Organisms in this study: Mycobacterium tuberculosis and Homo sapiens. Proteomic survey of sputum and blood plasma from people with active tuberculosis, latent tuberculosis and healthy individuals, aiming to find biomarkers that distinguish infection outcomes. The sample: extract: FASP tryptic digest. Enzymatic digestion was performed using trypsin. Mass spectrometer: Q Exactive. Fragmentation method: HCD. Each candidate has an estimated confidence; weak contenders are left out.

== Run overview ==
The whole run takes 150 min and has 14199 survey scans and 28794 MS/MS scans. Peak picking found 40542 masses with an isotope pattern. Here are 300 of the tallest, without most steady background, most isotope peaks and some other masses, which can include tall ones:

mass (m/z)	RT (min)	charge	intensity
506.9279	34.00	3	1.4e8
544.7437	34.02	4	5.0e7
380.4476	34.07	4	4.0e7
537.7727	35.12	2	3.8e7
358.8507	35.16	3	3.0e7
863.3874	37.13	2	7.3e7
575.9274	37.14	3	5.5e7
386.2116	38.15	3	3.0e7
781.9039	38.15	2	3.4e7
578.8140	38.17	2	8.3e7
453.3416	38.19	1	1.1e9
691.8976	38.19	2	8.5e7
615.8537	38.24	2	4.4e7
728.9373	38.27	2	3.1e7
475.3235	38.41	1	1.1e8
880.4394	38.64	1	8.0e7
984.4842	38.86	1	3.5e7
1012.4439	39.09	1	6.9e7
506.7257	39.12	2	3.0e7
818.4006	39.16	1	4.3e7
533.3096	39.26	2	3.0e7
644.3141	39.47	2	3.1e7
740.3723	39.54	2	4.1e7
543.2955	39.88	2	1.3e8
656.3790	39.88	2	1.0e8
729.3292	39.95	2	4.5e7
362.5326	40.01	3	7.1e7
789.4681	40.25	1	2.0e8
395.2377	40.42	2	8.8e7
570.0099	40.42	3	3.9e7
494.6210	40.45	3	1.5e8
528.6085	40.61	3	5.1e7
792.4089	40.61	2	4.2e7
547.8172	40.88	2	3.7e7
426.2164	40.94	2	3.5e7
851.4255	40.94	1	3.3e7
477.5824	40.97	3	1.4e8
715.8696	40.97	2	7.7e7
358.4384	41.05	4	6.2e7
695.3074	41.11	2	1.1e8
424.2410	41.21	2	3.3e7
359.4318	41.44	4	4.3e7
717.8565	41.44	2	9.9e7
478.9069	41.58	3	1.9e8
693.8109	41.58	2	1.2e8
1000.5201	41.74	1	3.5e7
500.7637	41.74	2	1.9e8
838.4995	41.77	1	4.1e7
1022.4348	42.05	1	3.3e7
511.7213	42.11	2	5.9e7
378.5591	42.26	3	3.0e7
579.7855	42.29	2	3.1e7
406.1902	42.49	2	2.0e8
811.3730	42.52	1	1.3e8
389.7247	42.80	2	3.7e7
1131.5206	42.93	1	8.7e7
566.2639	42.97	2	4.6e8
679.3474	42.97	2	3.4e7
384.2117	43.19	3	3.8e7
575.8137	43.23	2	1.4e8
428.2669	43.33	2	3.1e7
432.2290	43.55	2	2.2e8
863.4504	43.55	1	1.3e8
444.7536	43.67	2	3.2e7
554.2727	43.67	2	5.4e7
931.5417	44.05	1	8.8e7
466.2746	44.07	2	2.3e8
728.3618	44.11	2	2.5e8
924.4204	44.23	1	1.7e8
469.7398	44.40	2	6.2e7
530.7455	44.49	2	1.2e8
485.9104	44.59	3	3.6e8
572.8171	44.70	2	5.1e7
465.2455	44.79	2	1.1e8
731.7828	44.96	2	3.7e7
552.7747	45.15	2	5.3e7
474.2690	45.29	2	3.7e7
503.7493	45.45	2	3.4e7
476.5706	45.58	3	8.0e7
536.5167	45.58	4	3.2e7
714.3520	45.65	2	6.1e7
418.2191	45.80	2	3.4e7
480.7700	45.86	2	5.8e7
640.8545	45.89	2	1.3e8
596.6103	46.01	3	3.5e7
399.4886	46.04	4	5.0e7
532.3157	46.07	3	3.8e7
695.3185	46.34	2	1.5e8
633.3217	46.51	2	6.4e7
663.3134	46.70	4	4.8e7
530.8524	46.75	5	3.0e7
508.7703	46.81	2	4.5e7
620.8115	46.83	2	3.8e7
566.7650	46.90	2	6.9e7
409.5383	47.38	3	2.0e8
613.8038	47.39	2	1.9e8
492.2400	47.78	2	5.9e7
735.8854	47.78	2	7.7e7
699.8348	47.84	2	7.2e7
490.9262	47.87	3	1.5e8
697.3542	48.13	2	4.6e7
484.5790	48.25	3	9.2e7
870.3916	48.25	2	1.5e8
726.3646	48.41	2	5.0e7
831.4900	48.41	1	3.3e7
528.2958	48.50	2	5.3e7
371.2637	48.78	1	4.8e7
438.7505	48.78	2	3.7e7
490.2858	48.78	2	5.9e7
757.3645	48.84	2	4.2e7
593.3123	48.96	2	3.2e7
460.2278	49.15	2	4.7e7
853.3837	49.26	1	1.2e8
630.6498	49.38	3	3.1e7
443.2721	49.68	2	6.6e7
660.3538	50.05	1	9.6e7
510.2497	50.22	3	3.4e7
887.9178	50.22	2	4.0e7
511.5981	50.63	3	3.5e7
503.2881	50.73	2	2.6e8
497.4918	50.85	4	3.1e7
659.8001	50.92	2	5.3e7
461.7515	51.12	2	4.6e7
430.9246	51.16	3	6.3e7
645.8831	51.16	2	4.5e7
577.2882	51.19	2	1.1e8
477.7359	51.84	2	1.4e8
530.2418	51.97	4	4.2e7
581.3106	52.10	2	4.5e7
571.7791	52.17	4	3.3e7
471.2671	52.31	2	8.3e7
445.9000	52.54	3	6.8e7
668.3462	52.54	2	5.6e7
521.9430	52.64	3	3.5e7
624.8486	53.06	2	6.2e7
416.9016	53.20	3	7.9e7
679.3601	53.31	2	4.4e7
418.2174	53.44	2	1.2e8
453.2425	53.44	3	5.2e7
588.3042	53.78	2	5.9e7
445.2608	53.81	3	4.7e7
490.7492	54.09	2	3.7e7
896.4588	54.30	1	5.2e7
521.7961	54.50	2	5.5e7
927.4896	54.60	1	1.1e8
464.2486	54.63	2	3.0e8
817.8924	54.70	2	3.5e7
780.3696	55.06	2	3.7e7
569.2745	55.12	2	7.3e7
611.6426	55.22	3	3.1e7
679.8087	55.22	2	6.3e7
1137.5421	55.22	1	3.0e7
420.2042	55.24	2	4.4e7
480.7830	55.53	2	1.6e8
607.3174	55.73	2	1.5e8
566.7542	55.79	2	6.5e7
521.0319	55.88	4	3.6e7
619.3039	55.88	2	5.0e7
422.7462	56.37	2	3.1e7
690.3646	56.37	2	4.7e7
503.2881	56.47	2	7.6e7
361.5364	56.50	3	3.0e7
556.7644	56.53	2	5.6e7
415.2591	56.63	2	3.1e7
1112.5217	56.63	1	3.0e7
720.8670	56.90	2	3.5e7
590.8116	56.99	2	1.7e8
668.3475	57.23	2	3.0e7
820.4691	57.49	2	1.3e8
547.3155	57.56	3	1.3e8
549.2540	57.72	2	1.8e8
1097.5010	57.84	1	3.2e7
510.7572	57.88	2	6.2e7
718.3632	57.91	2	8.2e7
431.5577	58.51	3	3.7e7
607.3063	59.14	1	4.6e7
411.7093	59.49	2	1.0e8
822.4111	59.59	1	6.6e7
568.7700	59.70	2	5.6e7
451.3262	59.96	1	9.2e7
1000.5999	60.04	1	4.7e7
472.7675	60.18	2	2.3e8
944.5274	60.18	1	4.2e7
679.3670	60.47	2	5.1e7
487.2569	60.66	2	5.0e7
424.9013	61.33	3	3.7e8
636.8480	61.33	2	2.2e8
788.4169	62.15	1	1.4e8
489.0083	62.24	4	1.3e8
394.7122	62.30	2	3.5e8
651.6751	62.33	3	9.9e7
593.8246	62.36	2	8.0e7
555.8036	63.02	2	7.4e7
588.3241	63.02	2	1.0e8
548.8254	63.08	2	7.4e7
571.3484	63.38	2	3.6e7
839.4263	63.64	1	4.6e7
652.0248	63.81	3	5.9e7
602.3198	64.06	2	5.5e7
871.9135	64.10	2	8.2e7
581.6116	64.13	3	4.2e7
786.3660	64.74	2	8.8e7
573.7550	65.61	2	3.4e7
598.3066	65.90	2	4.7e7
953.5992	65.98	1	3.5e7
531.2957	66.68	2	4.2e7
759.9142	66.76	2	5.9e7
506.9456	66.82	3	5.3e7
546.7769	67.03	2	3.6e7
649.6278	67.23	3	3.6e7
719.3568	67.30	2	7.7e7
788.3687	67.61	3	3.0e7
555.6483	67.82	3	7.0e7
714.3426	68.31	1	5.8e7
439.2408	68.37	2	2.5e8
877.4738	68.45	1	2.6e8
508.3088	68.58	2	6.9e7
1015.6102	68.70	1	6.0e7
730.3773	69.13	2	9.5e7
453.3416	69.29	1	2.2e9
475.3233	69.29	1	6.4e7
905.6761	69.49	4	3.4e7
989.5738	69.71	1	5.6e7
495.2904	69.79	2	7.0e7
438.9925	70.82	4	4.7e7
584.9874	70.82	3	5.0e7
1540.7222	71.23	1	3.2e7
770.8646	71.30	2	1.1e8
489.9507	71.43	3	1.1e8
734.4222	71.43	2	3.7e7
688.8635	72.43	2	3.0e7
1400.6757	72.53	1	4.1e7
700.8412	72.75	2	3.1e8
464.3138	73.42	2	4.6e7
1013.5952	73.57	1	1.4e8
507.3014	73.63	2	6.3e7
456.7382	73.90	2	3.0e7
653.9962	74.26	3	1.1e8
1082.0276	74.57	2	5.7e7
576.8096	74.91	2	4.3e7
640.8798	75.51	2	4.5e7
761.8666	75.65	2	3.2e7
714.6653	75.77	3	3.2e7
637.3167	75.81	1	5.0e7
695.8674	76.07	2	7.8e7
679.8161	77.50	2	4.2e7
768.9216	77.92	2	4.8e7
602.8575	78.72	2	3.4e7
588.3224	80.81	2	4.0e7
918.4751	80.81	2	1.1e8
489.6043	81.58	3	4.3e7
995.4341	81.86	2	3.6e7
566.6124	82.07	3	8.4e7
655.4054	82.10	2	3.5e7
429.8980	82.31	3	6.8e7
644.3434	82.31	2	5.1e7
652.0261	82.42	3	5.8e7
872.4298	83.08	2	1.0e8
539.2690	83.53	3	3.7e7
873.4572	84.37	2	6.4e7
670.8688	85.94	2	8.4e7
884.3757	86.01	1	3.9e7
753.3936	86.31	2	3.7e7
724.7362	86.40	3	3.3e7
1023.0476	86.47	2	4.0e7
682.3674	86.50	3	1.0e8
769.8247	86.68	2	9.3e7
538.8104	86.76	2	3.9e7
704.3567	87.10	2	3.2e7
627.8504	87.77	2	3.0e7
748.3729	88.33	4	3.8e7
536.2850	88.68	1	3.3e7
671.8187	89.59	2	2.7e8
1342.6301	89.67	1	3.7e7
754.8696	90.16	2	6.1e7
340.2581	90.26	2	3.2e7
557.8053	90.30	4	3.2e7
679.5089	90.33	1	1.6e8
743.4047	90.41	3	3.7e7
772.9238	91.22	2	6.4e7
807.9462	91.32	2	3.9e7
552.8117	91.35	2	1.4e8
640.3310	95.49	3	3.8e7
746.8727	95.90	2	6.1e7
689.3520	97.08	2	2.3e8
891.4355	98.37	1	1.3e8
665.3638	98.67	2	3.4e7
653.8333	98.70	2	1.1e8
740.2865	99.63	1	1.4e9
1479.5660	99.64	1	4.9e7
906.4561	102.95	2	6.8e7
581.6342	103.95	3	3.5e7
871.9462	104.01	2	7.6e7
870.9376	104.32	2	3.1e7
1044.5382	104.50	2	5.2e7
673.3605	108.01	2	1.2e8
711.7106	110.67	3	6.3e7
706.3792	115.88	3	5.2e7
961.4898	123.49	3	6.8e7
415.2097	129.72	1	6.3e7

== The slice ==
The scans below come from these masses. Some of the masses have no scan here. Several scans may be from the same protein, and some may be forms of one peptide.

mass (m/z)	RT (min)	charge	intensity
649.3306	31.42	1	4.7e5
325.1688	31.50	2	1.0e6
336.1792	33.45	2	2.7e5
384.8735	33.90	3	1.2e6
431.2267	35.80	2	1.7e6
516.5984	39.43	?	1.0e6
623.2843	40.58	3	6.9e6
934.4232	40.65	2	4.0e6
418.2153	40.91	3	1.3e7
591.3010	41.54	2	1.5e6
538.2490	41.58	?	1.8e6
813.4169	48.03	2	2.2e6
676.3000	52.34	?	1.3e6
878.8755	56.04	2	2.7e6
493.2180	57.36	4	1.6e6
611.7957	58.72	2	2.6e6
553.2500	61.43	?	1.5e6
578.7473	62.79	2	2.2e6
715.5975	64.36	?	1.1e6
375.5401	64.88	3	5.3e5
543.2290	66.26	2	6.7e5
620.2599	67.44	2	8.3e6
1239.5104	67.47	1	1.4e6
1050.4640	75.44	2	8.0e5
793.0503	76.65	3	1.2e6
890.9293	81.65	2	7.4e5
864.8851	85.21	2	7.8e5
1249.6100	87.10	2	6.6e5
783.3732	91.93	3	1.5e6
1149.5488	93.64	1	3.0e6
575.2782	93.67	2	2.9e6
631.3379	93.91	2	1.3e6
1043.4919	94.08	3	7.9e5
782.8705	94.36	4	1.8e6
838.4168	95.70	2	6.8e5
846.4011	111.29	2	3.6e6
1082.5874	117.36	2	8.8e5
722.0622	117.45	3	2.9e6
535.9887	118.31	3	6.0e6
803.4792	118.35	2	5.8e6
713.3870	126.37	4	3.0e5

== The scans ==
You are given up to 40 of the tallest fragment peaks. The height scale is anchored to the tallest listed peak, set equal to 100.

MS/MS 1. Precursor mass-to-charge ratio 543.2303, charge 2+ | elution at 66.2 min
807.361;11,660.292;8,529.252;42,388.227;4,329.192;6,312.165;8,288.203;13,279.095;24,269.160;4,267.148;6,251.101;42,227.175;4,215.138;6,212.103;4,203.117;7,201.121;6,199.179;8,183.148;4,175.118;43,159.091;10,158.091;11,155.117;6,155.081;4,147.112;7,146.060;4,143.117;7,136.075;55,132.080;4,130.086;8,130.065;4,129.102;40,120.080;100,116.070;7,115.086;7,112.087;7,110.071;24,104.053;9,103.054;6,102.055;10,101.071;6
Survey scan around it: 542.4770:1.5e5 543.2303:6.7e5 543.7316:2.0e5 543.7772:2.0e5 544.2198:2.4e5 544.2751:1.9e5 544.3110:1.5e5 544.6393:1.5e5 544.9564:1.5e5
Fragment assignments:
ion	m/z
y1 +R	175.12
y3 +PG	329.19
y5 +PC	529.25
y6 +M	660.29
y7 +F	807.36
b2 +DY	279.10
y1-NH3	158.09
y3-NH3	312.17
a2	251.10
PG internal	155.08
Imm-M	104.05
Imm-R-NH3	112.09
Imm-F	120.08
Imm-Y	136.08
Call: DYFMPCPGR (prob. 0.99)

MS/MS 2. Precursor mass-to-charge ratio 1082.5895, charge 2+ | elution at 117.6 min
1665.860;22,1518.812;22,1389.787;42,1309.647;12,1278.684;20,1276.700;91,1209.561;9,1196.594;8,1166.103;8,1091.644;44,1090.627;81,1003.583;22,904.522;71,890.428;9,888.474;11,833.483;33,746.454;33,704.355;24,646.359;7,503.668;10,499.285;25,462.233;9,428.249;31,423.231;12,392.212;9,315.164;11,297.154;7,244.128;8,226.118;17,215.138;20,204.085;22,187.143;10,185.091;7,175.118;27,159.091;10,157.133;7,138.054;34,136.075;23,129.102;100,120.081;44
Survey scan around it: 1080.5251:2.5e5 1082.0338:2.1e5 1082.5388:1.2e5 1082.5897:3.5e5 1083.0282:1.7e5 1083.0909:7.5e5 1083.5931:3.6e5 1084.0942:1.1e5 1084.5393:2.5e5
Fragment assignments:
ion	m/z
y1 +R	175.12
y3 +FT	423.23
y6 +PLI	746.45
y7 +S	833.48
y8 +A	904.52
y9 +V	1003.58
y10 +S	1090.63
y11 +W	1276.70
y12 +L	1389.79
y13 +E	1518.81
b4	428.25
b5 +A	499.29
b6 +F	646.36
b8 +EL	888.47
a2	157.13
SP internal	185.09
KD internal	244.13
KDA internal	315.16
KDAF internal	462.23
Imm-F	120.08
Imm-W	159.09
Call: AIKDAFELWSVASPLIFTR (prob. 0.99)

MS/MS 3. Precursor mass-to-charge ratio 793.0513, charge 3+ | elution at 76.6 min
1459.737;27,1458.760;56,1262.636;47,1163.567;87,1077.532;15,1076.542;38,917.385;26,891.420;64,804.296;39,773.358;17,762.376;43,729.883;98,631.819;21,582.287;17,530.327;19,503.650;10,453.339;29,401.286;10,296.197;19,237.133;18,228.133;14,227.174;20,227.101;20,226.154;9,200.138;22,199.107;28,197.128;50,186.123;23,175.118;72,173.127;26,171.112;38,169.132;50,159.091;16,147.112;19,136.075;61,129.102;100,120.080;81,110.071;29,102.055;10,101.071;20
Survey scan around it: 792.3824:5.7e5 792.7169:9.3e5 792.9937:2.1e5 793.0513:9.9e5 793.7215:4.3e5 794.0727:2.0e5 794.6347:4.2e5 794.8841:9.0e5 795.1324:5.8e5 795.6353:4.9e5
Fragment assignments:
ion	m/z
y1 +R	175.12
y3 +II	401.29
y4 +E	530.33
y6 +CE	762.38
y7 +E	891.42
y9 +GK	1076.54
y10 +S	1163.57
y10++	582.29
y11 +V	1262.64
y11++	631.82
y13 +PV	1458.76
y13++	729.88
b2 +TP	199.11
a2	171.11
PV-CO internal	169.13
GK internal	186.12
PV internal	197.13
NI-CO internal	200.14
II internal	227.17
NI internal	228.13
PVV internal	296.20
Imm-E	102.06
Call: TPCTVSCNIPVVSGKECEEIIR (prob. 0.90)

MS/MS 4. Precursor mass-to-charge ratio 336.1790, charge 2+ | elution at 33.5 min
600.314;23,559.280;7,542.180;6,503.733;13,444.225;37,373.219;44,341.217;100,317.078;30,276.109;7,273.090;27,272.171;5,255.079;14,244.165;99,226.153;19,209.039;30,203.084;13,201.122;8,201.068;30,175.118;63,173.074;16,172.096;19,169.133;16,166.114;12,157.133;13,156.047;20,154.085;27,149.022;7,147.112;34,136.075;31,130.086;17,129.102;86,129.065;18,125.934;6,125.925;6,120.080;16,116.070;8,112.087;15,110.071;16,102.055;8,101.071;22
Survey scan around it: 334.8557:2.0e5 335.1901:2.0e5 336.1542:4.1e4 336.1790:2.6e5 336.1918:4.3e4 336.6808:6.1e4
Fragment assignments:
ion	m/z
y1 +K	147.11
y2 +P	244.17
y3 +P	341.22
y4 +C	444.23
y6 +GV	600.31
b2 +AG	129.07
y1-H2O	129.10
y1-NH3	130.09
y2-H2O	226.15
a2	101.07
Call: AGVCPPK (prob. 0.99)

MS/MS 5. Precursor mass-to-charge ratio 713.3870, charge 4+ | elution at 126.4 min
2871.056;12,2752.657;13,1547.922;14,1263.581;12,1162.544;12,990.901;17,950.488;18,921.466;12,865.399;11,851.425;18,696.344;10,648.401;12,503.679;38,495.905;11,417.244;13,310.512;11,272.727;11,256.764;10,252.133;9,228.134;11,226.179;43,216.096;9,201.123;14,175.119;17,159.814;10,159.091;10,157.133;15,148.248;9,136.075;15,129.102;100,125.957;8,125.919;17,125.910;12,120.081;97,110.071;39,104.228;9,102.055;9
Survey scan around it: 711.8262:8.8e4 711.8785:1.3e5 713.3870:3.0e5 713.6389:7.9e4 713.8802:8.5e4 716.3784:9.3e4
Fragment assignments:
ion	m/z
y1 +R	175.12
y3 +EL	417.24
y7	865.40
y10 +PAQ[+0.9840]	1162.54
y11 +T	1263.58
y12++ +K	696.34
b8	851.43
b9 +V	950.49
a2	157.13
Imm-E	102.06
Imm-H	110.07
Imm-F	120.08
Call: ALTGHLEEVVLALLKTPAQ[+0.9840]FDADELR (prob. 0.80) / ALTGHLEEVVLALLKTPAQFDADELR as its M+1 isotope (prob. 0.05) / another sequence or form (prob. 0.15)
A deamidated peptide is hard to tell from a heavier isotope of the unmodified one.

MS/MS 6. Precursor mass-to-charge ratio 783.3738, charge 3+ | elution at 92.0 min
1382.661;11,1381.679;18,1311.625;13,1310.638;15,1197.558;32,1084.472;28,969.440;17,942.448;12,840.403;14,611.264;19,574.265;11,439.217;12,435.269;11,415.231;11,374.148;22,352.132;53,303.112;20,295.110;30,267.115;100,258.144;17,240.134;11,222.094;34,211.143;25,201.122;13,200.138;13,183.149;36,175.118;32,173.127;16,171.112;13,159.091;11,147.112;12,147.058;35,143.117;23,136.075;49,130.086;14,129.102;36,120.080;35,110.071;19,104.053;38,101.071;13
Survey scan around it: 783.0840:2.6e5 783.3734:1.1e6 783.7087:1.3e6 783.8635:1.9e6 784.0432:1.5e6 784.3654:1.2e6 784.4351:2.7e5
Fragment assignments:
ion	m/z
y1 +K	147.11
y3 +YE	439.22
y5 +GD	611.26
y7 +TK	840.40
y8 +E	969.44
y9 +D	1084.47
y10 +L	1197.56
y11 +I	1310.64
y12 +A	1381.68
y16++	942.45
b2 +MY	295.11
b3 +G	352.13
y1-H2O	129.10
y1-NH3	130.09
y2-H2O	258.14
a2	267.12
GI-CO internal	143.12
GI internal	171.11
IS-CO internal	173.13
IS internal	201.12
C[+71.0371]Q internal	303.11
C[+71.0371]QA internal	374.15
Imm-Q	101.07
Imm-M	104.05
Imm-Y	136.08
Call: MYGISLC[+71.0371]QAILDETKGDYEK (prob. 0.70) / another sequence or form (prob. 0.30)

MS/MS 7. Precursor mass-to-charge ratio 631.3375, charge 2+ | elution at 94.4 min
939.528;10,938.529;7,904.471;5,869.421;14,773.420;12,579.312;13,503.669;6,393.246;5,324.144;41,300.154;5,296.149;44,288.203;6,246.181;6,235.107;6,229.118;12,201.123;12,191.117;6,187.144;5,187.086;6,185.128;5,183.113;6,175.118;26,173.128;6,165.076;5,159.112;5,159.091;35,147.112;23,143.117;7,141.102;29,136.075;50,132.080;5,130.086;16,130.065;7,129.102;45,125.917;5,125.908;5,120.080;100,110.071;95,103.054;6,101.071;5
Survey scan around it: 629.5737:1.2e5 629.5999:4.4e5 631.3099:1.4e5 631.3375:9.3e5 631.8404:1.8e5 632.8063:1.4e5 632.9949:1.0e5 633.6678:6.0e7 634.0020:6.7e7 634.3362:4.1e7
Fragment assignments:
ion	m/z
y1 +K	147.11
y2 +V	246.18
y3 +F	393.25
y5 +AD	579.31
y8 +FVL	938.53
b2 +HW	324.14
b7	869.42
y1-H2O	129.10
y1-NH3	130.09
a2	296.15
LA internal	185.13
LAD internal	300.15
Imm-H	110.07
Imm-F	120.08
Imm-W	159.09
Call: HWFVLADFVK (prob. 0.99)

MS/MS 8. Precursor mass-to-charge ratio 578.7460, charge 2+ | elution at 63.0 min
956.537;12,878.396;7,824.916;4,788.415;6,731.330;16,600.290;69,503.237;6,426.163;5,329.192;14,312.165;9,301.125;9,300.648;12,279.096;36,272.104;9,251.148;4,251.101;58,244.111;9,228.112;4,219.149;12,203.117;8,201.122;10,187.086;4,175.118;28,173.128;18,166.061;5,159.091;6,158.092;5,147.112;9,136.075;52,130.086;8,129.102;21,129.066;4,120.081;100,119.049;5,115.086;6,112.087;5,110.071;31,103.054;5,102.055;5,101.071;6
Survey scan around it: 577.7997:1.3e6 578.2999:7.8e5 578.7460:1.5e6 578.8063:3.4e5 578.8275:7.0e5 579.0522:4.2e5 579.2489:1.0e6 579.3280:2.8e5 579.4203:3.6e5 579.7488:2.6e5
Compared with scan 1, this peptide measures about 71.03 Da heavier. The peaks in common include scan 1's b2, y1 and y3. Moved by the same mass: that scan's y5 to 600.29, y6 to 731.33, y7 to 878.40.
Fragment assignments:
ion	m/z
y1 +R	175.12
y3 +PG	329.19
y4 +C[+71.0371]	503.24
y5 +P	600.29
y5++	300.65
y6 +M	731.33
y7 +F	878.40
b2 +DY	279.10
b3 +F	426.16
y1-NH3	158.09
y3-NH3	312.17
a2	251.10
PC[+71.0371]-CO internal	244.11
PC[+71.0371] internal	272.10
Imm-R-NH3	112.09
Imm-F	120.08
Imm-Y	136.08
Call: DYFMPC[+71.0371]PGR (prob. 0.90)

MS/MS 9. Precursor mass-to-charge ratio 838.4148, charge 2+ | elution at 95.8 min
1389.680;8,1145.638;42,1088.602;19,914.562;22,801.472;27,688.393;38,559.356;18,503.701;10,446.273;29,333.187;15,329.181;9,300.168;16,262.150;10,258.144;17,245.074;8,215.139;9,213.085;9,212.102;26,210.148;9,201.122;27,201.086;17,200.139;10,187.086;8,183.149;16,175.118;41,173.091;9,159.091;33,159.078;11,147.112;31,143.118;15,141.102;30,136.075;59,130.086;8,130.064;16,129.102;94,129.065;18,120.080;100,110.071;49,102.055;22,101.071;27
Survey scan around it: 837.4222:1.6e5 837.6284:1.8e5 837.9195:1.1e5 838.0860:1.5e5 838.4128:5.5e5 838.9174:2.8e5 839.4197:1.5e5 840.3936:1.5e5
Fragment assignments:
ion	m/z
y1 +R	175.12
y2 +S	262.15
y3 +A	333.19
y4 +L	446.27
y5 +I	559.36
y6 +E	688.39
y7 +I	801.47
y8 +L	914.56
y9 +C[+71.0371]	1088.60
y10 +G	1145.64
y12 +DE	1389.68
b2 +GA	129.07
a2	101.07
Imm-E	102.06
Call: GAGTDEGC[+71.0371]LIEILASR (prob. 0.90)

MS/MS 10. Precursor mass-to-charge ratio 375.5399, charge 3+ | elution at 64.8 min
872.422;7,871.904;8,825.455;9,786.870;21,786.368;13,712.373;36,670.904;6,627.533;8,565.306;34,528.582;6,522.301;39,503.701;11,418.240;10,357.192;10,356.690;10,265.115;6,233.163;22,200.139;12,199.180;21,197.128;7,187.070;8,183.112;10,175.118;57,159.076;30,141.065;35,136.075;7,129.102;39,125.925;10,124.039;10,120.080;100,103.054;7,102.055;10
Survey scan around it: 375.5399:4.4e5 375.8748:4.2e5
Fragment assignments:
ion	m/z
y1 +R	175.12
y3 +KD	418.24
y4 +F	565.31
y5 +F	712.37
y5++	356.69
y6 +L	825.46
b2 +GE	187.07
a2	159.08
Imm-E	102.06
Imm-F	120.08
Call: GEILFFKDR (prob. 0.99)

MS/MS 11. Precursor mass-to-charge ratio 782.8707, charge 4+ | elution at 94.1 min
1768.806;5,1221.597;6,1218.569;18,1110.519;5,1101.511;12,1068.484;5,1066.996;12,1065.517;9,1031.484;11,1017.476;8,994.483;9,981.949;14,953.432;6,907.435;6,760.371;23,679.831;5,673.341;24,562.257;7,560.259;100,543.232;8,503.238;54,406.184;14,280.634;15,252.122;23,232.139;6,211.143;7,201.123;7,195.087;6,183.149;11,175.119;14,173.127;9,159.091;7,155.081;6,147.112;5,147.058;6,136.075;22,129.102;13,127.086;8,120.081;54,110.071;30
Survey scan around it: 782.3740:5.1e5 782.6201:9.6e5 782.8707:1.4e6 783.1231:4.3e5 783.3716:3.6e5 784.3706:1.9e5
Fragment assignments:
ion	m/z
y1 +R	175.12
y2 +G	232.14
y3 +C[+71.0371]	406.18
y4 +P	503.24
y4++	252.12
y5 +G	560.26
y5++	280.63
y6 +L	673.34
y7 +S	760.37
y8 +F	907.44
y9 +S	994.48
y10 +A	1065.52
y12 +GV	1221.60
y13++ +H	679.83
b12++	543.23
GP-CO internal	127.09
GP internal	155.08
SL-CO internal	173.13
PL-CO internal	183.15
HG internal	195.09
SL internal	201.12
PL internal	211.14
Imm-H	110.07
Imm-F	120.08
Call: RGGICNGDGGTPLVCEGLAHGVASFSLGPC[+71.0371]GR (prob. 0.40) / another sequence or form (prob. 0.60)

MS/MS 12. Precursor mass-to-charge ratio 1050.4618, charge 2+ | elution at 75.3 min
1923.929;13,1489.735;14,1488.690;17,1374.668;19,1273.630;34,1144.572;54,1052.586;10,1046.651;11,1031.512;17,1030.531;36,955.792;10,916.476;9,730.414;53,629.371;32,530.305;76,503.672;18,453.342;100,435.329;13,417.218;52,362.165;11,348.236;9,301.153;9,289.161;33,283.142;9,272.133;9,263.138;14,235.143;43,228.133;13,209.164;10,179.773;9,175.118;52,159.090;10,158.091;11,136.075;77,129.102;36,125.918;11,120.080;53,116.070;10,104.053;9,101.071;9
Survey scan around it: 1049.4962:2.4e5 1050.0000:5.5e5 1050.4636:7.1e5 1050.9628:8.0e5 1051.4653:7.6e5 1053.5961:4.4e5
Fragment assignments:
ion	m/z
y1 +R	175.12
y2 +N	289.16
y3 +Q	417.22
y4 +I	530.31
y5 +V	629.37
y6 +T	730.41
y9 +GGW	1030.53
y10 +N	1144.57
y11 +E	1273.63
y12 +T	1374.67
y13 +N	1488.69
b2 +VY	263.14
y1-NH3	158.09
y2-NH3	272.13
a2	235.14
Imm-Q	101.07
Imm-M	104.05
Imm-Y	136.08
Imm-W	159.09
Call: VYCDMNTENGGWTVIQNR (prob. 0.99)

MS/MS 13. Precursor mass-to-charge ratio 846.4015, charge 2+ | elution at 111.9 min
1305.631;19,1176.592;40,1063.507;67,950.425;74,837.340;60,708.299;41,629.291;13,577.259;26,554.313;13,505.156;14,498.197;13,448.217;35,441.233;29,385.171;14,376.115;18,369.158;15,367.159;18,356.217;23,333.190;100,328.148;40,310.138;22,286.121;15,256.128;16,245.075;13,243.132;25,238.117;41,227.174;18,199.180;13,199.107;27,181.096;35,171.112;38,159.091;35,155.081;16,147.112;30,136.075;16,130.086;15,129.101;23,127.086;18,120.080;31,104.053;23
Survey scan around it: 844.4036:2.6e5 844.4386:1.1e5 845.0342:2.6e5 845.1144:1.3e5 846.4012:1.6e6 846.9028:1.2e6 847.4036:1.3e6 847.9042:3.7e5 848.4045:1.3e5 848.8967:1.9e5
Fragment assignments:
ion	m/z
y1 +K	147.11
y2 +W	333.19
y3 +D	448.22
y4 +E	577.26
y5 +M	708.30
y6 +E	837.34
y7 +I	950.43
y8 +L	1063.51
y9 +L	1176.59
y10 +E	1305.63
b3 +MGP	286.12
b6 +TEL	629.29
y1-H2O	129.10
y1-NH3	130.09
b4-H2O	369.16
b5-H2O	498.20
GP-CO internal	127.09
GP internal	155.08
PT-CO internal	171.11
PT-H2O internal	181.10
PT internal	199.11
LL-CO internal	199.18
LL internal	227.17
GPT-H2O internal	238.12
EL internal	243.13
ED internal	245.08
GPT internal	256.13
PTE-H2O internal	310.14
PTE internal	328.15
ELL internal	356.22
MED internal	376.12
GPTE internal	385.17
PTEL internal	441.23
EMED internal	505.16
PTELL internal	554.31
Imm-M	104.05
Imm-W	159.09
Call: MGPTELLIEMEDWK (prob. 0.99)

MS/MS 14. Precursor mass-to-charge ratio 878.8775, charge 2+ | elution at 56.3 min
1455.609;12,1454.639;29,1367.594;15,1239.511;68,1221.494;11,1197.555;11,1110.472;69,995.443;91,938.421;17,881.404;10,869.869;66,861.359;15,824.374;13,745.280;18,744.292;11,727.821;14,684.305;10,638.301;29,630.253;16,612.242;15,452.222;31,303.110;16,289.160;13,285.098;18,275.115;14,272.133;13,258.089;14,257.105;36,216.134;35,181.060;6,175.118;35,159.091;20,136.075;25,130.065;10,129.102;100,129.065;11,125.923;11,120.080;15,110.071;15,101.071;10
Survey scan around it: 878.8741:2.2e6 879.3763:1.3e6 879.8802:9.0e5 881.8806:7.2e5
Fragment assignments:
ion	m/z
y1 +R	175.12
y2 +N	289.16
y3 +Y	452.22
y4 +W	638.30
y5 +W	824.37
y6 +G	881.40
y7 +G	938.42
y8 +G	995.44
y9 +D	1110.47
y10 +E	1239.51
y11 +K	1367.59
y11++	684.31
y12 +S	1454.64
y12++	727.82
b2 +QC[+71.0371]	303.11
y2-NH3	272.13
y10-H2O	1221.49
b2-H2O	285.10
b5-NH3	630.25
b6-H2O	744.29
b6-NH3	745.28
a1	101.07
a2	275.12
p-H2O++	869.87
SK internal	216.13
Imm-Y	136.08
Imm-W	159.09
Call: QC[+71.0371]SKEDGGGWWYNR (prob. 0.75) / another sequence or form (prob. 0.25)

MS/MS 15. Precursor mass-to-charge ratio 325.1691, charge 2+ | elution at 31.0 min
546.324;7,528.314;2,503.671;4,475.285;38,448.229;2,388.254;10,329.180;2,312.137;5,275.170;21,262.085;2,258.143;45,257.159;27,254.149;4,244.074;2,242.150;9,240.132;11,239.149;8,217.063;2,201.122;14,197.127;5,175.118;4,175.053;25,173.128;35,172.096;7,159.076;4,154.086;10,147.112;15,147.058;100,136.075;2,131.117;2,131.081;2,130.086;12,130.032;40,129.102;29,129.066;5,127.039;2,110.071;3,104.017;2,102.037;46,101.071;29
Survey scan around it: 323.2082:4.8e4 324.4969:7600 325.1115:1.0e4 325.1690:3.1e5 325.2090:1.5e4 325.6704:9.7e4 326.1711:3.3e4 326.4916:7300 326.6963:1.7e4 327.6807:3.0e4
Fragment assignments:
ion	m/z
y1 +K	147.11
y3 +GA	275.17
y4 +I	388.25
b2 +TG	159.08
b3 +C	262.09
y1-H2O	129.10
y1-NH3	130.09
y2-NH3	201.12
y3-H2O	257.16
y3-NH3	258.14
b3-H2O	244.07
a2	131.08
IGA internal	242.15
Call: TGCIGAK (prob. 0.95)

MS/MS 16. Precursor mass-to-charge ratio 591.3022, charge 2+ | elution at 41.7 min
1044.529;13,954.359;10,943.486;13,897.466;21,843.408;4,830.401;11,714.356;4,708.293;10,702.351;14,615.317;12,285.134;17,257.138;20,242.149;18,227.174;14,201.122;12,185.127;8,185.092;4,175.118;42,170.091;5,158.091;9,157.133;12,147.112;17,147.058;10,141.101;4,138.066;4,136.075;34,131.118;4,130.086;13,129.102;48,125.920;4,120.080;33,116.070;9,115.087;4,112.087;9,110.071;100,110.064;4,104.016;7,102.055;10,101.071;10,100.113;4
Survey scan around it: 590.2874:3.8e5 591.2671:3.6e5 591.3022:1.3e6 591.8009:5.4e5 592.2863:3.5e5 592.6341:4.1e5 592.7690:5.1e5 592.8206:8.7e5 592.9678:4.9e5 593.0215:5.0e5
Fragment assignments:
ion	m/z
y1 +R	175.12
y9	897.47
y10 +F	1044.53
b2 +HF	285.13
y1-NH3	158.09
a2	257.14
AL-CO internal	157.13
AL internal	185.13
LI internal	227.17
GAL internal	242.15
Imm-H	110.07
Imm-R-NH3	112.09
Imm-F	120.08
Call: HFCGGALIHAR (prob. 0.90)

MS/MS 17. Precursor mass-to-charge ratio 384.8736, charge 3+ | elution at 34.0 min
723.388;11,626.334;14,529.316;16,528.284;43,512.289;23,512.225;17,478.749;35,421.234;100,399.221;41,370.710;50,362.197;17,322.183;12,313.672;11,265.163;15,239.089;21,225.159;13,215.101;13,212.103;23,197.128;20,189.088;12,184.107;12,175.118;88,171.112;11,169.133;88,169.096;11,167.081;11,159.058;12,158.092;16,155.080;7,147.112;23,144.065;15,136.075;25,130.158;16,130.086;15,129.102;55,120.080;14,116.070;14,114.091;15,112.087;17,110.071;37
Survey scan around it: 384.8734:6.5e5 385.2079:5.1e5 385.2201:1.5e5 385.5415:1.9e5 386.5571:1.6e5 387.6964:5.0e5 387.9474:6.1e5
Fragment assignments:
ion	m/z
y1 +R	175.12
y4 +PTR	529.32
y4++	265.16
y5++ +N	322.18
y6++ +P	370.71
y7++ +T	421.23
y8++ +D	478.75
y9++ +V	528.28
b2 +PV	197.13
y1-NH3	158.09
y4-NH3	512.29
y5-NH3	626.33
y5-NH3++	313.67
y6-NH3	723.39
y6-NH3++	362.20
a2	169.13
PN-CO internal	184.11
PN internal	212.10
VD internal	215.10
Imm-R-NH3	112.09
Call: PVDTPNPTRR (prob. 0.99)

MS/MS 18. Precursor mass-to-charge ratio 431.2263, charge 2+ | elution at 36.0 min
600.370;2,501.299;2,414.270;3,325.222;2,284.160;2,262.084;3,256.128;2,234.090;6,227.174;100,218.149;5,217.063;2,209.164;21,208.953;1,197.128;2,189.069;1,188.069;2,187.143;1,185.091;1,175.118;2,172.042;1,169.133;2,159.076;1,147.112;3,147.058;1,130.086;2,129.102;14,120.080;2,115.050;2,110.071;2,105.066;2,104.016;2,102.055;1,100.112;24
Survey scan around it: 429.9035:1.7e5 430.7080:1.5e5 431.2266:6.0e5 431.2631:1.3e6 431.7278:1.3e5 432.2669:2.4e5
Fragment assignments:
ion	m/z
y2 +KA	218.15
y4 +PV	414.27
y5 +S	501.30
y6 +V	600.37
b2 +SC[+71.0371]	262.08
a2	234.09
Call: SC[+71.0371]VSPVKA (prob. 0.35) / another sequence or form (prob. 0.65)

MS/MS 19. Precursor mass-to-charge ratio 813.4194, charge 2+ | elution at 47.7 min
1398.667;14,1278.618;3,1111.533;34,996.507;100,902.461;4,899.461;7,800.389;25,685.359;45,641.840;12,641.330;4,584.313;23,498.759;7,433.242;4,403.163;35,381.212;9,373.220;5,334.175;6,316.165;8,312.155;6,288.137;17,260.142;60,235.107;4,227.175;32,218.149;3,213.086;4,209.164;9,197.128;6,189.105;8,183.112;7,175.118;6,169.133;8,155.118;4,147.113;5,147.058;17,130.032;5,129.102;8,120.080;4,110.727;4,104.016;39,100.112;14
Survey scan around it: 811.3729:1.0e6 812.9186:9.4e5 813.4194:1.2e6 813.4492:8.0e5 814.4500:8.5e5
Fragment assignments:
ion	m/z
y1 +R	175.12
y3 +PT	373.22
y5 +PN	584.31
y6 +T	685.36
y7 +D	800.39
y8 +V	899.46
y9 +P	996.51
y9++	498.76
y10 +D	1111.53
PV-CO internal	169.13
PV internal	197.13
DP internal	213.09
DPV internal	312.16
Call: GIKCLDPVDTPNPTR (prob. 0.99)

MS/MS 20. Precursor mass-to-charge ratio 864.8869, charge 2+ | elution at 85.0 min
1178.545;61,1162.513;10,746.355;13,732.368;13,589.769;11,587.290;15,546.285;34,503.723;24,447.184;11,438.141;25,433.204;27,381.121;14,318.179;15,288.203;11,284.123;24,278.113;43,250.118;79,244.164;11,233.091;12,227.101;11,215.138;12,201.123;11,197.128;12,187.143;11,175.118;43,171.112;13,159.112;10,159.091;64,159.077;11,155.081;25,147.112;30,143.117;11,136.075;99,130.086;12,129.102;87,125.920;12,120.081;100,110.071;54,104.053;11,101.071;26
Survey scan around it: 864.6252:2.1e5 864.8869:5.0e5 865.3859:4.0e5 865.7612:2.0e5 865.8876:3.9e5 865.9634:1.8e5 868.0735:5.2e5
Fragment assignments:
ion	m/z
y1 +K	147.11
y4 +GND	433.20
y5 +L	546.29
y6 +W	732.37
y10	1178.55
y10++	589.77
b2 +NY	278.11
b3 +C	381.12
b4 +G	438.14
y1-H2O	129.10
y1-NH3	130.09
a2	250.12
GL-CO internal	143.12
PG internal	155.08
GL internal	171.11
PGE internal	284.12
PGEY internal	447.18
Imm-Y	136.08
Imm-W	159.09
Call: NYCGLPGEYWLGNDK (prob. 0.99)

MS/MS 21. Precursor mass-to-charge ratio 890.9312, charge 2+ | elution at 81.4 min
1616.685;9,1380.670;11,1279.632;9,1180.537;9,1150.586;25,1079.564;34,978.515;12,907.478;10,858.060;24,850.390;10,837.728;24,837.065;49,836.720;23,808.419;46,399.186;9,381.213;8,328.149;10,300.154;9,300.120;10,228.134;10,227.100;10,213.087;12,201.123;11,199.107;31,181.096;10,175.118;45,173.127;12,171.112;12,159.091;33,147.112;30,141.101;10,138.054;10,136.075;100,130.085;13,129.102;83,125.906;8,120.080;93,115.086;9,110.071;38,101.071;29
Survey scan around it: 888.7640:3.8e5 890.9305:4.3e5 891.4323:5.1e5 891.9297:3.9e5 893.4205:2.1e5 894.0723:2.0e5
Fragment assignments:
ion	m/z
y1 +K	147.11
y3 +SF	381.21
y8	808.42
y9 +V	907.48
y10 +A	978.52
y11 +T	1079.56
y12 +A	1150.59
y13 +E	1279.63
y14 +T	1380.67
y1-H2O	129.10
y1-NH3	130.09
AVG internal	228.13
AVE internal	300.15
PTE internal	328.15
PTEA internal	399.19
Imm-F	120.08
Call: TSDPTEATAVGAVEASFK (prob. 0.90)

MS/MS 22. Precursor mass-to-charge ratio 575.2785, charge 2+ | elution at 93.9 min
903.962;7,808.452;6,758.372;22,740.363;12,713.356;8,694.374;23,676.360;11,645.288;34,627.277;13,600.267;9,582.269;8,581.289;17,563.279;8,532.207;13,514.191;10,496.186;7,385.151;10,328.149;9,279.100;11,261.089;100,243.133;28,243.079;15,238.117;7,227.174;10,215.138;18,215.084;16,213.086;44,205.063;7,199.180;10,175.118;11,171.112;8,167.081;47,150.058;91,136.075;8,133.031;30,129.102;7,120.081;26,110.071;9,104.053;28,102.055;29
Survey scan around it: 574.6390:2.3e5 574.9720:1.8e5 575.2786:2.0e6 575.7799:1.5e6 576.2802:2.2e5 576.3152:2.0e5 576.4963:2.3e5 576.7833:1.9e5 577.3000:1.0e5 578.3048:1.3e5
Fragment assignments:
ion	m/z
y1 +M	150.06
y2 +E	279.10
b2 +M[+15.9949]G	205.06
b5 +PTE	532.21
b6 +L	645.29
b7 +L	758.37
y2-H2O	261.09
b3-CH4SO	238.12
b4-H2O	385.15
b5-H2O	514.19
b6-CH4SO	581.29
b6-H2O	627.28
b7-CH4SO	694.37
b7-H2O	740.36
LL-CO internal	199.18
EL-CO internal	215.14
LL internal	227.17
EL internal	243.13
PTE internal	328.15
Imm-E	102.06
Imm-M	104.05
Call: M[+15.9949]GPTELLIEM (prob. 0.99)

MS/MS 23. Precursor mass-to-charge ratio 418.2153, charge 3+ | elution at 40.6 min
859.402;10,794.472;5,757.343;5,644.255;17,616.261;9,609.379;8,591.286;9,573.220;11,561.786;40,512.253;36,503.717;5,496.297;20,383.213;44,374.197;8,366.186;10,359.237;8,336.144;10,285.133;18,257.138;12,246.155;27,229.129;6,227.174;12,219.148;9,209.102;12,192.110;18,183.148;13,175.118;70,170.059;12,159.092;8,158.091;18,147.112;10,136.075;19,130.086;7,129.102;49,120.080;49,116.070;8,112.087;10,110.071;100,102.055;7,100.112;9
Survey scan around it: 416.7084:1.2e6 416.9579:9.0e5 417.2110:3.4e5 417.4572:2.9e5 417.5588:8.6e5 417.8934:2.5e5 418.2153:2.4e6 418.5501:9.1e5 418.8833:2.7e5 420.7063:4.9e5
Fragment assignments:
ion	m/z
y1 +R	175.12
y2 +A	246.16
y3 +H	383.21
y3++	192.11
y4 +I	496.30
y5 +L	609.38
b2 +HF	285.13
b5 +C[+71.0371]GG	573.22
b6 +A	644.26
b7 +L	757.34
y1-NH3	158.09
y2-NH3	229.13
y3-NH3	366.19
a2	257.14
a6	616.26
HA internal	209.10
LI internal	227.17
Imm-H	110.07
Imm-R-NH3	112.09
Imm-F	120.08
Call: HFC[+71.0371]GGALIHAR (prob. 0.75) / another sequence or form (prob. 0.25)

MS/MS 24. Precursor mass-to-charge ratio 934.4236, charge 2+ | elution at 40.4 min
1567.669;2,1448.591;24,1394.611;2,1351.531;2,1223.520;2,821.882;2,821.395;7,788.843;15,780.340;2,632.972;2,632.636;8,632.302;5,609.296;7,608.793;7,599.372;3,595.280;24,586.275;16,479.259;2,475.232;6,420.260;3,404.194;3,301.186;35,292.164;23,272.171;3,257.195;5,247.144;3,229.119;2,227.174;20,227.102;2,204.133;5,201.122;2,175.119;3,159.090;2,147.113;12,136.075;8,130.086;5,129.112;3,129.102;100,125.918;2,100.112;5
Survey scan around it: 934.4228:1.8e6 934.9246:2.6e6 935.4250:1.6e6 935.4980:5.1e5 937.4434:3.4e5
Fragment assignments:
ion	m/z
y1 +K	147.11
y2 +G	204.13
y3 +P	301.19
y4 +C[+71.0371]	475.23
y11	1351.53
y12 +P	1448.59
y13++ +K	788.84
b2 +YK	292.16
b3 +K	420.26
b12	1567.67
y1-H2O	129.10
y1-NH3	130.09
y13-NH3++	780.34
PE internal	227.10
KK internal	257.20
Imm-Y	136.08
Imm-W	159.09
Call: YKKPECQSDWQC[+71.0371]PGK (prob. 0.70) / another sequence or form (prob. 0.30)

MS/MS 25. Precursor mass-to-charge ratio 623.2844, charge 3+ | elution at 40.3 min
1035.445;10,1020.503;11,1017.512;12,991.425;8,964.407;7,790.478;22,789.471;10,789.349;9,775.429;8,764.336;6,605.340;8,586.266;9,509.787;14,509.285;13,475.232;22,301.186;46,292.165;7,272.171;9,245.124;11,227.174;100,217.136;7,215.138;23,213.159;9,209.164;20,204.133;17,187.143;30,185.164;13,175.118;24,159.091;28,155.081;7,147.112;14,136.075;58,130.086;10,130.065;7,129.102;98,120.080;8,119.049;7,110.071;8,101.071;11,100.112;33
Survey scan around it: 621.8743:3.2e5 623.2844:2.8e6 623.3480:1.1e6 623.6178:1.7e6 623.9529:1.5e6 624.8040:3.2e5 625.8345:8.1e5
Fragment assignments:
ion	m/z
y1 +K	147.11
y2 +G	204.13
y3 +P	301.19
y4 +C[+71.0371]	475.23
y8	991.43
b2 +YK	292.17
y1-H2O	129.10
y1-NH3	130.09
y5-NH3	586.27
Imm-Q	101.07
Imm-Y	136.08
Imm-W	159.09
Call: YKKPECQSDWQC[+71.0371]PGK (prob. 0.40) / another sequence or form (prob. 0.60)

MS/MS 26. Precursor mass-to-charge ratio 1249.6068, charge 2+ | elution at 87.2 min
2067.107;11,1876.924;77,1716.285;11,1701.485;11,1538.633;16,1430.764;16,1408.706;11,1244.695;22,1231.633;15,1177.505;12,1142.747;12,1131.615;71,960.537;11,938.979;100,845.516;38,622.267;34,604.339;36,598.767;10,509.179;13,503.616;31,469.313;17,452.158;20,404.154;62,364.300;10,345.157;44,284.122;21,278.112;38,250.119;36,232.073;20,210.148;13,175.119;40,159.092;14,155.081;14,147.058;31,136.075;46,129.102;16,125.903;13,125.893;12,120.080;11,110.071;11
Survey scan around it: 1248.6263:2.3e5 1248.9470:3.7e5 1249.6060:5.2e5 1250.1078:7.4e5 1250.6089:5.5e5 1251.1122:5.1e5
Fragment assignments:
ion	m/z
y1 +R	175.12
y5	604.34
y7 +KI	845.52
y8 +D	960.54
y10 +GN	1131.62
y11 +L	1244.70
y12 +W	1430.76
y16++	938.98
b2 +NY	278.11
b3 +C[+71.0371]	452.16
b4 +G	509.18
b5 +L	622.27
a2	250.12
PG internal	155.08
C[+71.0371]G internal	232.07
PGE internal	284.12
C[+71.0371]GL internal	345.16
Imm-Y	136.08
Imm-W	159.09
Call: NYC[+71.0371]GLPGEYWLGNDKISQLTR (prob. 0.90)

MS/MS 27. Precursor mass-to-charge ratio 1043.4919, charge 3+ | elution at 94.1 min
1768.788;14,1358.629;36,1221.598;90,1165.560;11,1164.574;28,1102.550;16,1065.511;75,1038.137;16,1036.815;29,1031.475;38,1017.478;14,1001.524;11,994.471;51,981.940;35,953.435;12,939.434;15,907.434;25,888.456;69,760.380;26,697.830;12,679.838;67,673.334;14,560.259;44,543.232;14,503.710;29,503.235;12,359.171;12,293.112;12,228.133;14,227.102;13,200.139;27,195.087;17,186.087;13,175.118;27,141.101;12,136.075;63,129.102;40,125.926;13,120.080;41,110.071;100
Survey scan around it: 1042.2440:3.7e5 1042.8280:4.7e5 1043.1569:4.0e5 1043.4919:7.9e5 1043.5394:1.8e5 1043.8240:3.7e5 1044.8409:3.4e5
Fragment assignments:
ion	m/z
y1 +R	175.12
y4 +PC[+71.0371]G	503.24
y5 +G	560.26
y6 +L	673.33
y7 +S	760.38
y8 +F	907.43
y9 +S	994.47
y10 +A	1065.51
y11 +V	1164.57
y12 +G	1221.60
y13++ +H	679.84
y3-NH3++	195.09
y5-NH3	543.23
GGI internal	228.13
Imm-H	110.07
Imm-F	120.08
Call: RGGICNGDGGTPLVCEGLAHGVASFSLGPC[+71.0371]GR (prob. 0.40) / another sequence or form (prob. 0.60)

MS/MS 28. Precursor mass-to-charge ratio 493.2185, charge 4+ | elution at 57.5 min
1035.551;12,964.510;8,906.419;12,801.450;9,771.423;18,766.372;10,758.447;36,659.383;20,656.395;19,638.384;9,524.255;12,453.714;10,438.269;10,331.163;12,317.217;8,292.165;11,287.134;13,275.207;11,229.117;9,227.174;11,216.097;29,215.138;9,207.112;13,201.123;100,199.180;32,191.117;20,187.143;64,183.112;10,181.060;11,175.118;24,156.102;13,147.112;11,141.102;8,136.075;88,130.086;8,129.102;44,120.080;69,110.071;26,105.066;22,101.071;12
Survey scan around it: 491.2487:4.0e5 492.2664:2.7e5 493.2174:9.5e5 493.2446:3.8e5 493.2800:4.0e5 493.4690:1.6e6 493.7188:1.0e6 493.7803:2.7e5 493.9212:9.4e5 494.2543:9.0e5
Fragment assignments:
ion	m/z
y1 +R	175.12
y3 +YW	524.26
y4++ +H	331.16
y7 +SGT	906.42
y7++	453.71
Imm-H	110.07
Imm-F	120.08
Imm-Y	136.08
Call: SDNHGATYAFSGTHYWR (prob. 0.70) / another sequence or form (prob. 0.30)

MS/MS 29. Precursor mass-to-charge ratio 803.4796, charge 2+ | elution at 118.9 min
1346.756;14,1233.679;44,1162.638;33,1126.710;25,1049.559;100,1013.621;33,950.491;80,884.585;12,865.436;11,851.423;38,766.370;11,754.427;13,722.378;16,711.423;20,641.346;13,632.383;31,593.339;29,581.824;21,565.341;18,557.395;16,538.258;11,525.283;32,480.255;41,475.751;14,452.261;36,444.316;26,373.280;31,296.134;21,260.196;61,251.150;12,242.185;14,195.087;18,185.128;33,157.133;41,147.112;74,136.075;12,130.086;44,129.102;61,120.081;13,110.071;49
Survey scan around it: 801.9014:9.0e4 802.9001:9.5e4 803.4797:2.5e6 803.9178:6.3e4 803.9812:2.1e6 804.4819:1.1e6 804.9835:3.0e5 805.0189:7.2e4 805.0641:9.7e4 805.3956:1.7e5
Fragment assignments:
ion	m/z
y1 +K	147.11
y2 +L	260.20
y3 +L	373.28
y4 +A	444.32
y5 +L	557.40
y8 +EVV	884.59
y9 +E	1013.62
y10 +L	1126.71
y11++ +H	632.38
y13++ +TG	711.42
b2 +AL	185.13
b5 +TGH	480.26
b6 +L	593.34
b7 +E	722.38
b8 +E	851.42
b9 +V	950.49
b9++	475.75
b10 +V	1049.56
b10++	525.28
b11 +L	1162.64
b11++	581.82
b12 +A	1233.68
b13 +L	1346.76
y1-H2O	129.10
y1-NH3	130.09
y2-H2O	242.19
a2	157.13
a5	452.26
a6	565.34
GH internal	195.09
HL internal	251.15
TGH internal	296.13
Imm-H	110.07
Call: ALTGHLEEVVLALLK (prob. 0.99)

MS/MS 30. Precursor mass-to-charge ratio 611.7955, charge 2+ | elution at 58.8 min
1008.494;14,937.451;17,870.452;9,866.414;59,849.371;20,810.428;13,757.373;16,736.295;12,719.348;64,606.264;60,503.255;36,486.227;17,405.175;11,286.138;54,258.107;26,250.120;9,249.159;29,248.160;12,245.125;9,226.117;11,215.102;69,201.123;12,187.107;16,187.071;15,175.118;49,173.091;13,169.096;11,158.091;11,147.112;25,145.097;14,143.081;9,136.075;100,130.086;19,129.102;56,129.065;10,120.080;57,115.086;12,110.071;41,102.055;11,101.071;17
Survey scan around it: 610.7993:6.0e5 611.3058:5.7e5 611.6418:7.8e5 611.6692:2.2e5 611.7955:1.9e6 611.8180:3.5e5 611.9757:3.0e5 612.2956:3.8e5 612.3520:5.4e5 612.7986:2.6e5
Fragment assignments:
ion	m/z
y1 +R	175.12
y5	503.26
y6 +C	606.26
y7 +I	719.35
y8 +F	866.41
y9 +A	937.45
y10 +A	1008.49
b2 +VD	215.10
b3 +A	286.14
y1-NH3	158.09
y2-NH3	245.13
a2	187.11
AA-CO internal	115.09
AA internal	143.08
DA internal	187.07
DAA internal	258.11
DAAF internal	405.18
Imm-F	120.08
Call: VDAAFICPGSSR (prob. 0.99)

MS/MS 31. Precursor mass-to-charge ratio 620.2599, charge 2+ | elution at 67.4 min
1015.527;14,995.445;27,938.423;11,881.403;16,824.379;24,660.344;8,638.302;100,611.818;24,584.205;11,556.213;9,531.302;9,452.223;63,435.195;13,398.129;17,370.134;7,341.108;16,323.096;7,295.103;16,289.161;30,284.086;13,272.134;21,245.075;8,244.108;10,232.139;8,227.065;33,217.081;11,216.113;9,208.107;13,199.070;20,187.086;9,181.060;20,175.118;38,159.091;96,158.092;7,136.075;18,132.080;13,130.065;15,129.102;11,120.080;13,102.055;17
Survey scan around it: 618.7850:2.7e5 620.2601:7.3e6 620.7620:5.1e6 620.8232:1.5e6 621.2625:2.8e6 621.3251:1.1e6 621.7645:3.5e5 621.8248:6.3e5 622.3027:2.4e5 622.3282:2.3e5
Fragment assignments:
ion	m/z
y1 +R	175.12
y2 +N	289.16
y3 +Y	452.22
y4 +W	638.30
y5 +W	824.38
y6 +G	881.40
y7 +G	938.42
y8 +G	995.45
b2 +ED	245.08
y1-NH3	158.09
y2-NH3	272.13
y3-NH3	435.20
b2-H2O	227.07
b3-H2O	284.09
b4-H2O	341.11
b5-H2O	398.13
b6-H2O	584.21
a1	102.06
a2	217.08
GW-CO internal	216.11
GW internal	244.11
Imm-Y	136.08
Imm-W	159.09
Call: EDGGGWWYNR (prob. 0.99)

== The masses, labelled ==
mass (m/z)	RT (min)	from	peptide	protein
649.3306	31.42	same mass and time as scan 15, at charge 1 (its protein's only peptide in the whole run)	TGCIGAK	RPL11 (rests on one peptide)
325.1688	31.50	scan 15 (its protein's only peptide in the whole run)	TGCIGAK	RPL11 (rests on one peptide)
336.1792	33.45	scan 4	AGVCPPK	SLPI
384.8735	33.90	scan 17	PVDTPNPTRR	SLPI
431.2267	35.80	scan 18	SC[+71.0371]VSPVKA (only a guess)	SLPI, if the peptide is right
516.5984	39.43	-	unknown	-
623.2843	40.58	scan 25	YKKPECQSDWQC[+71.0371]PGK (only a guess)	SLPI, if the peptide is right
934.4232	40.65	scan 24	YKKPECQSDWQC[+71.0371]PGK (uncertain)	SLPI, if the peptide is right
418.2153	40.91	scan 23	HFC[+71.0371]GGALIHAR (uncertain)	AZU1, if the peptide is right
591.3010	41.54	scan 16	HFCGGALIHAR	AZU1
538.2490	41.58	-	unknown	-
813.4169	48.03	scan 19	GIKCLDPVDTPNPTR	SLPI
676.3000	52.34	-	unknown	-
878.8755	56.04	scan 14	QC[+71.0371]SKEDGGGWWYNR (uncertain)	FGB, if the peptide is right
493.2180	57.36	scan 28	SDNHGATYAFSGTHYWR (uncertain)	HPX, if the peptide is right
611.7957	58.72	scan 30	VDAAFICPGSSR	HPX
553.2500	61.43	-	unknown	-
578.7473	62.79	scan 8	DYFMPC[+71.0371]PGR	HPX
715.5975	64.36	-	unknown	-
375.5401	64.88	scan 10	GEILFFKDR	MMP8
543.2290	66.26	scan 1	DYFMPCPGR	HPX
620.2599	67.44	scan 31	EDGGGWWYNR	FGB
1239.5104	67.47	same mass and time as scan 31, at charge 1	EDGGGWWYNR	FGB
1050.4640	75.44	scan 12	VYCDMNTENGGWTVIQNR	FGB
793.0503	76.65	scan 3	TPCTVSCNIPVVSGKECEEIIR	FGB
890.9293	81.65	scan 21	TSDPTEATAVGAVEASFK	PKM
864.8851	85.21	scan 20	NYCGLPGEYWLGNDK	FGB
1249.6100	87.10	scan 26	NYC[+71.0371]GLPGEYWLGNDKISQLTR	FGB
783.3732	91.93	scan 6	MYGISLC[+71.0371]QAILDETKGDYEK (uncertain)	ANXA1, if the peptide is right
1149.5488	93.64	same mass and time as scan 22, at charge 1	M[+15.9949]GPTELLIEM	FGB
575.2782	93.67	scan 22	M[+15.9949]GPTELLIEM	FGB
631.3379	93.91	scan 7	HWFVLADFVK	CA6
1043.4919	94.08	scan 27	RGGICNGDGGTPLVCEGLAHGVASFSLGPC[+71.0371]GR (only a guess)	AZU1, if the peptide is right
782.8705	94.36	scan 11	RGGICNGDGGTPLVCEGLAHGVASFSLGPC[+71.0371]GR (only a guess)	AZU1, if the peptide is right
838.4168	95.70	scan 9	GAGTDEGC[+71.0371]LIEILASR	ANXA4
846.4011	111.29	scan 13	MGPTELLIEMEDWK	FGB
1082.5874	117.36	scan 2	AIKDAFELWSVASPLIFTR	MMP8
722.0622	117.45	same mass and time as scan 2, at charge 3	AIKDAFELWSVASPLIFTR	MMP8
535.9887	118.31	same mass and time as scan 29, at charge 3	ALTGHLEEVVLALLK	ANXA1
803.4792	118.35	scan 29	ALTGHLEEVVLALLK	ANXA1
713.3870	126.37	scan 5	ALTGHLEEVVLALLKTPAQ[+0.9840]FDADELR (uncertain)	ANXA1

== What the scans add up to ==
- Scans 1, 8 and 30: 2 peptides of Hemopexin (HPX, P02790). These scans cover residues 226-234 and 360-371 of its 462 residues. Scan 28 may belong here too.
- Scans 2 and 10: 2 peptides of Neutrophil collagenase (MMP8, P22894). These scans cover residues 132-150 and 293-301 of its 467 residues.
- Scans 3, 12, 13, 20, 22, 26 and 31: 7 peptides of Fibrinogen beta chain (FGB, P02675). These scans cover residues 225-246, 268-285, 314-348 and 427-436 of its 491 residues. Scan 14 may belong here too.
- Scans 4, 17 and 19: 3 peptides of Antileukoproteinase (SLPI, P03973). These scans cover residues 32-38 and 69-84 of its 132 residues. Scans 18, 24 and 25 may belong here too.
- Scans 5 and 29: 2 peptides of Annexin A1 (ANXA1, P04083). These scans cover residues 99-124 of its 346 residues. Scan 6 may belong here too.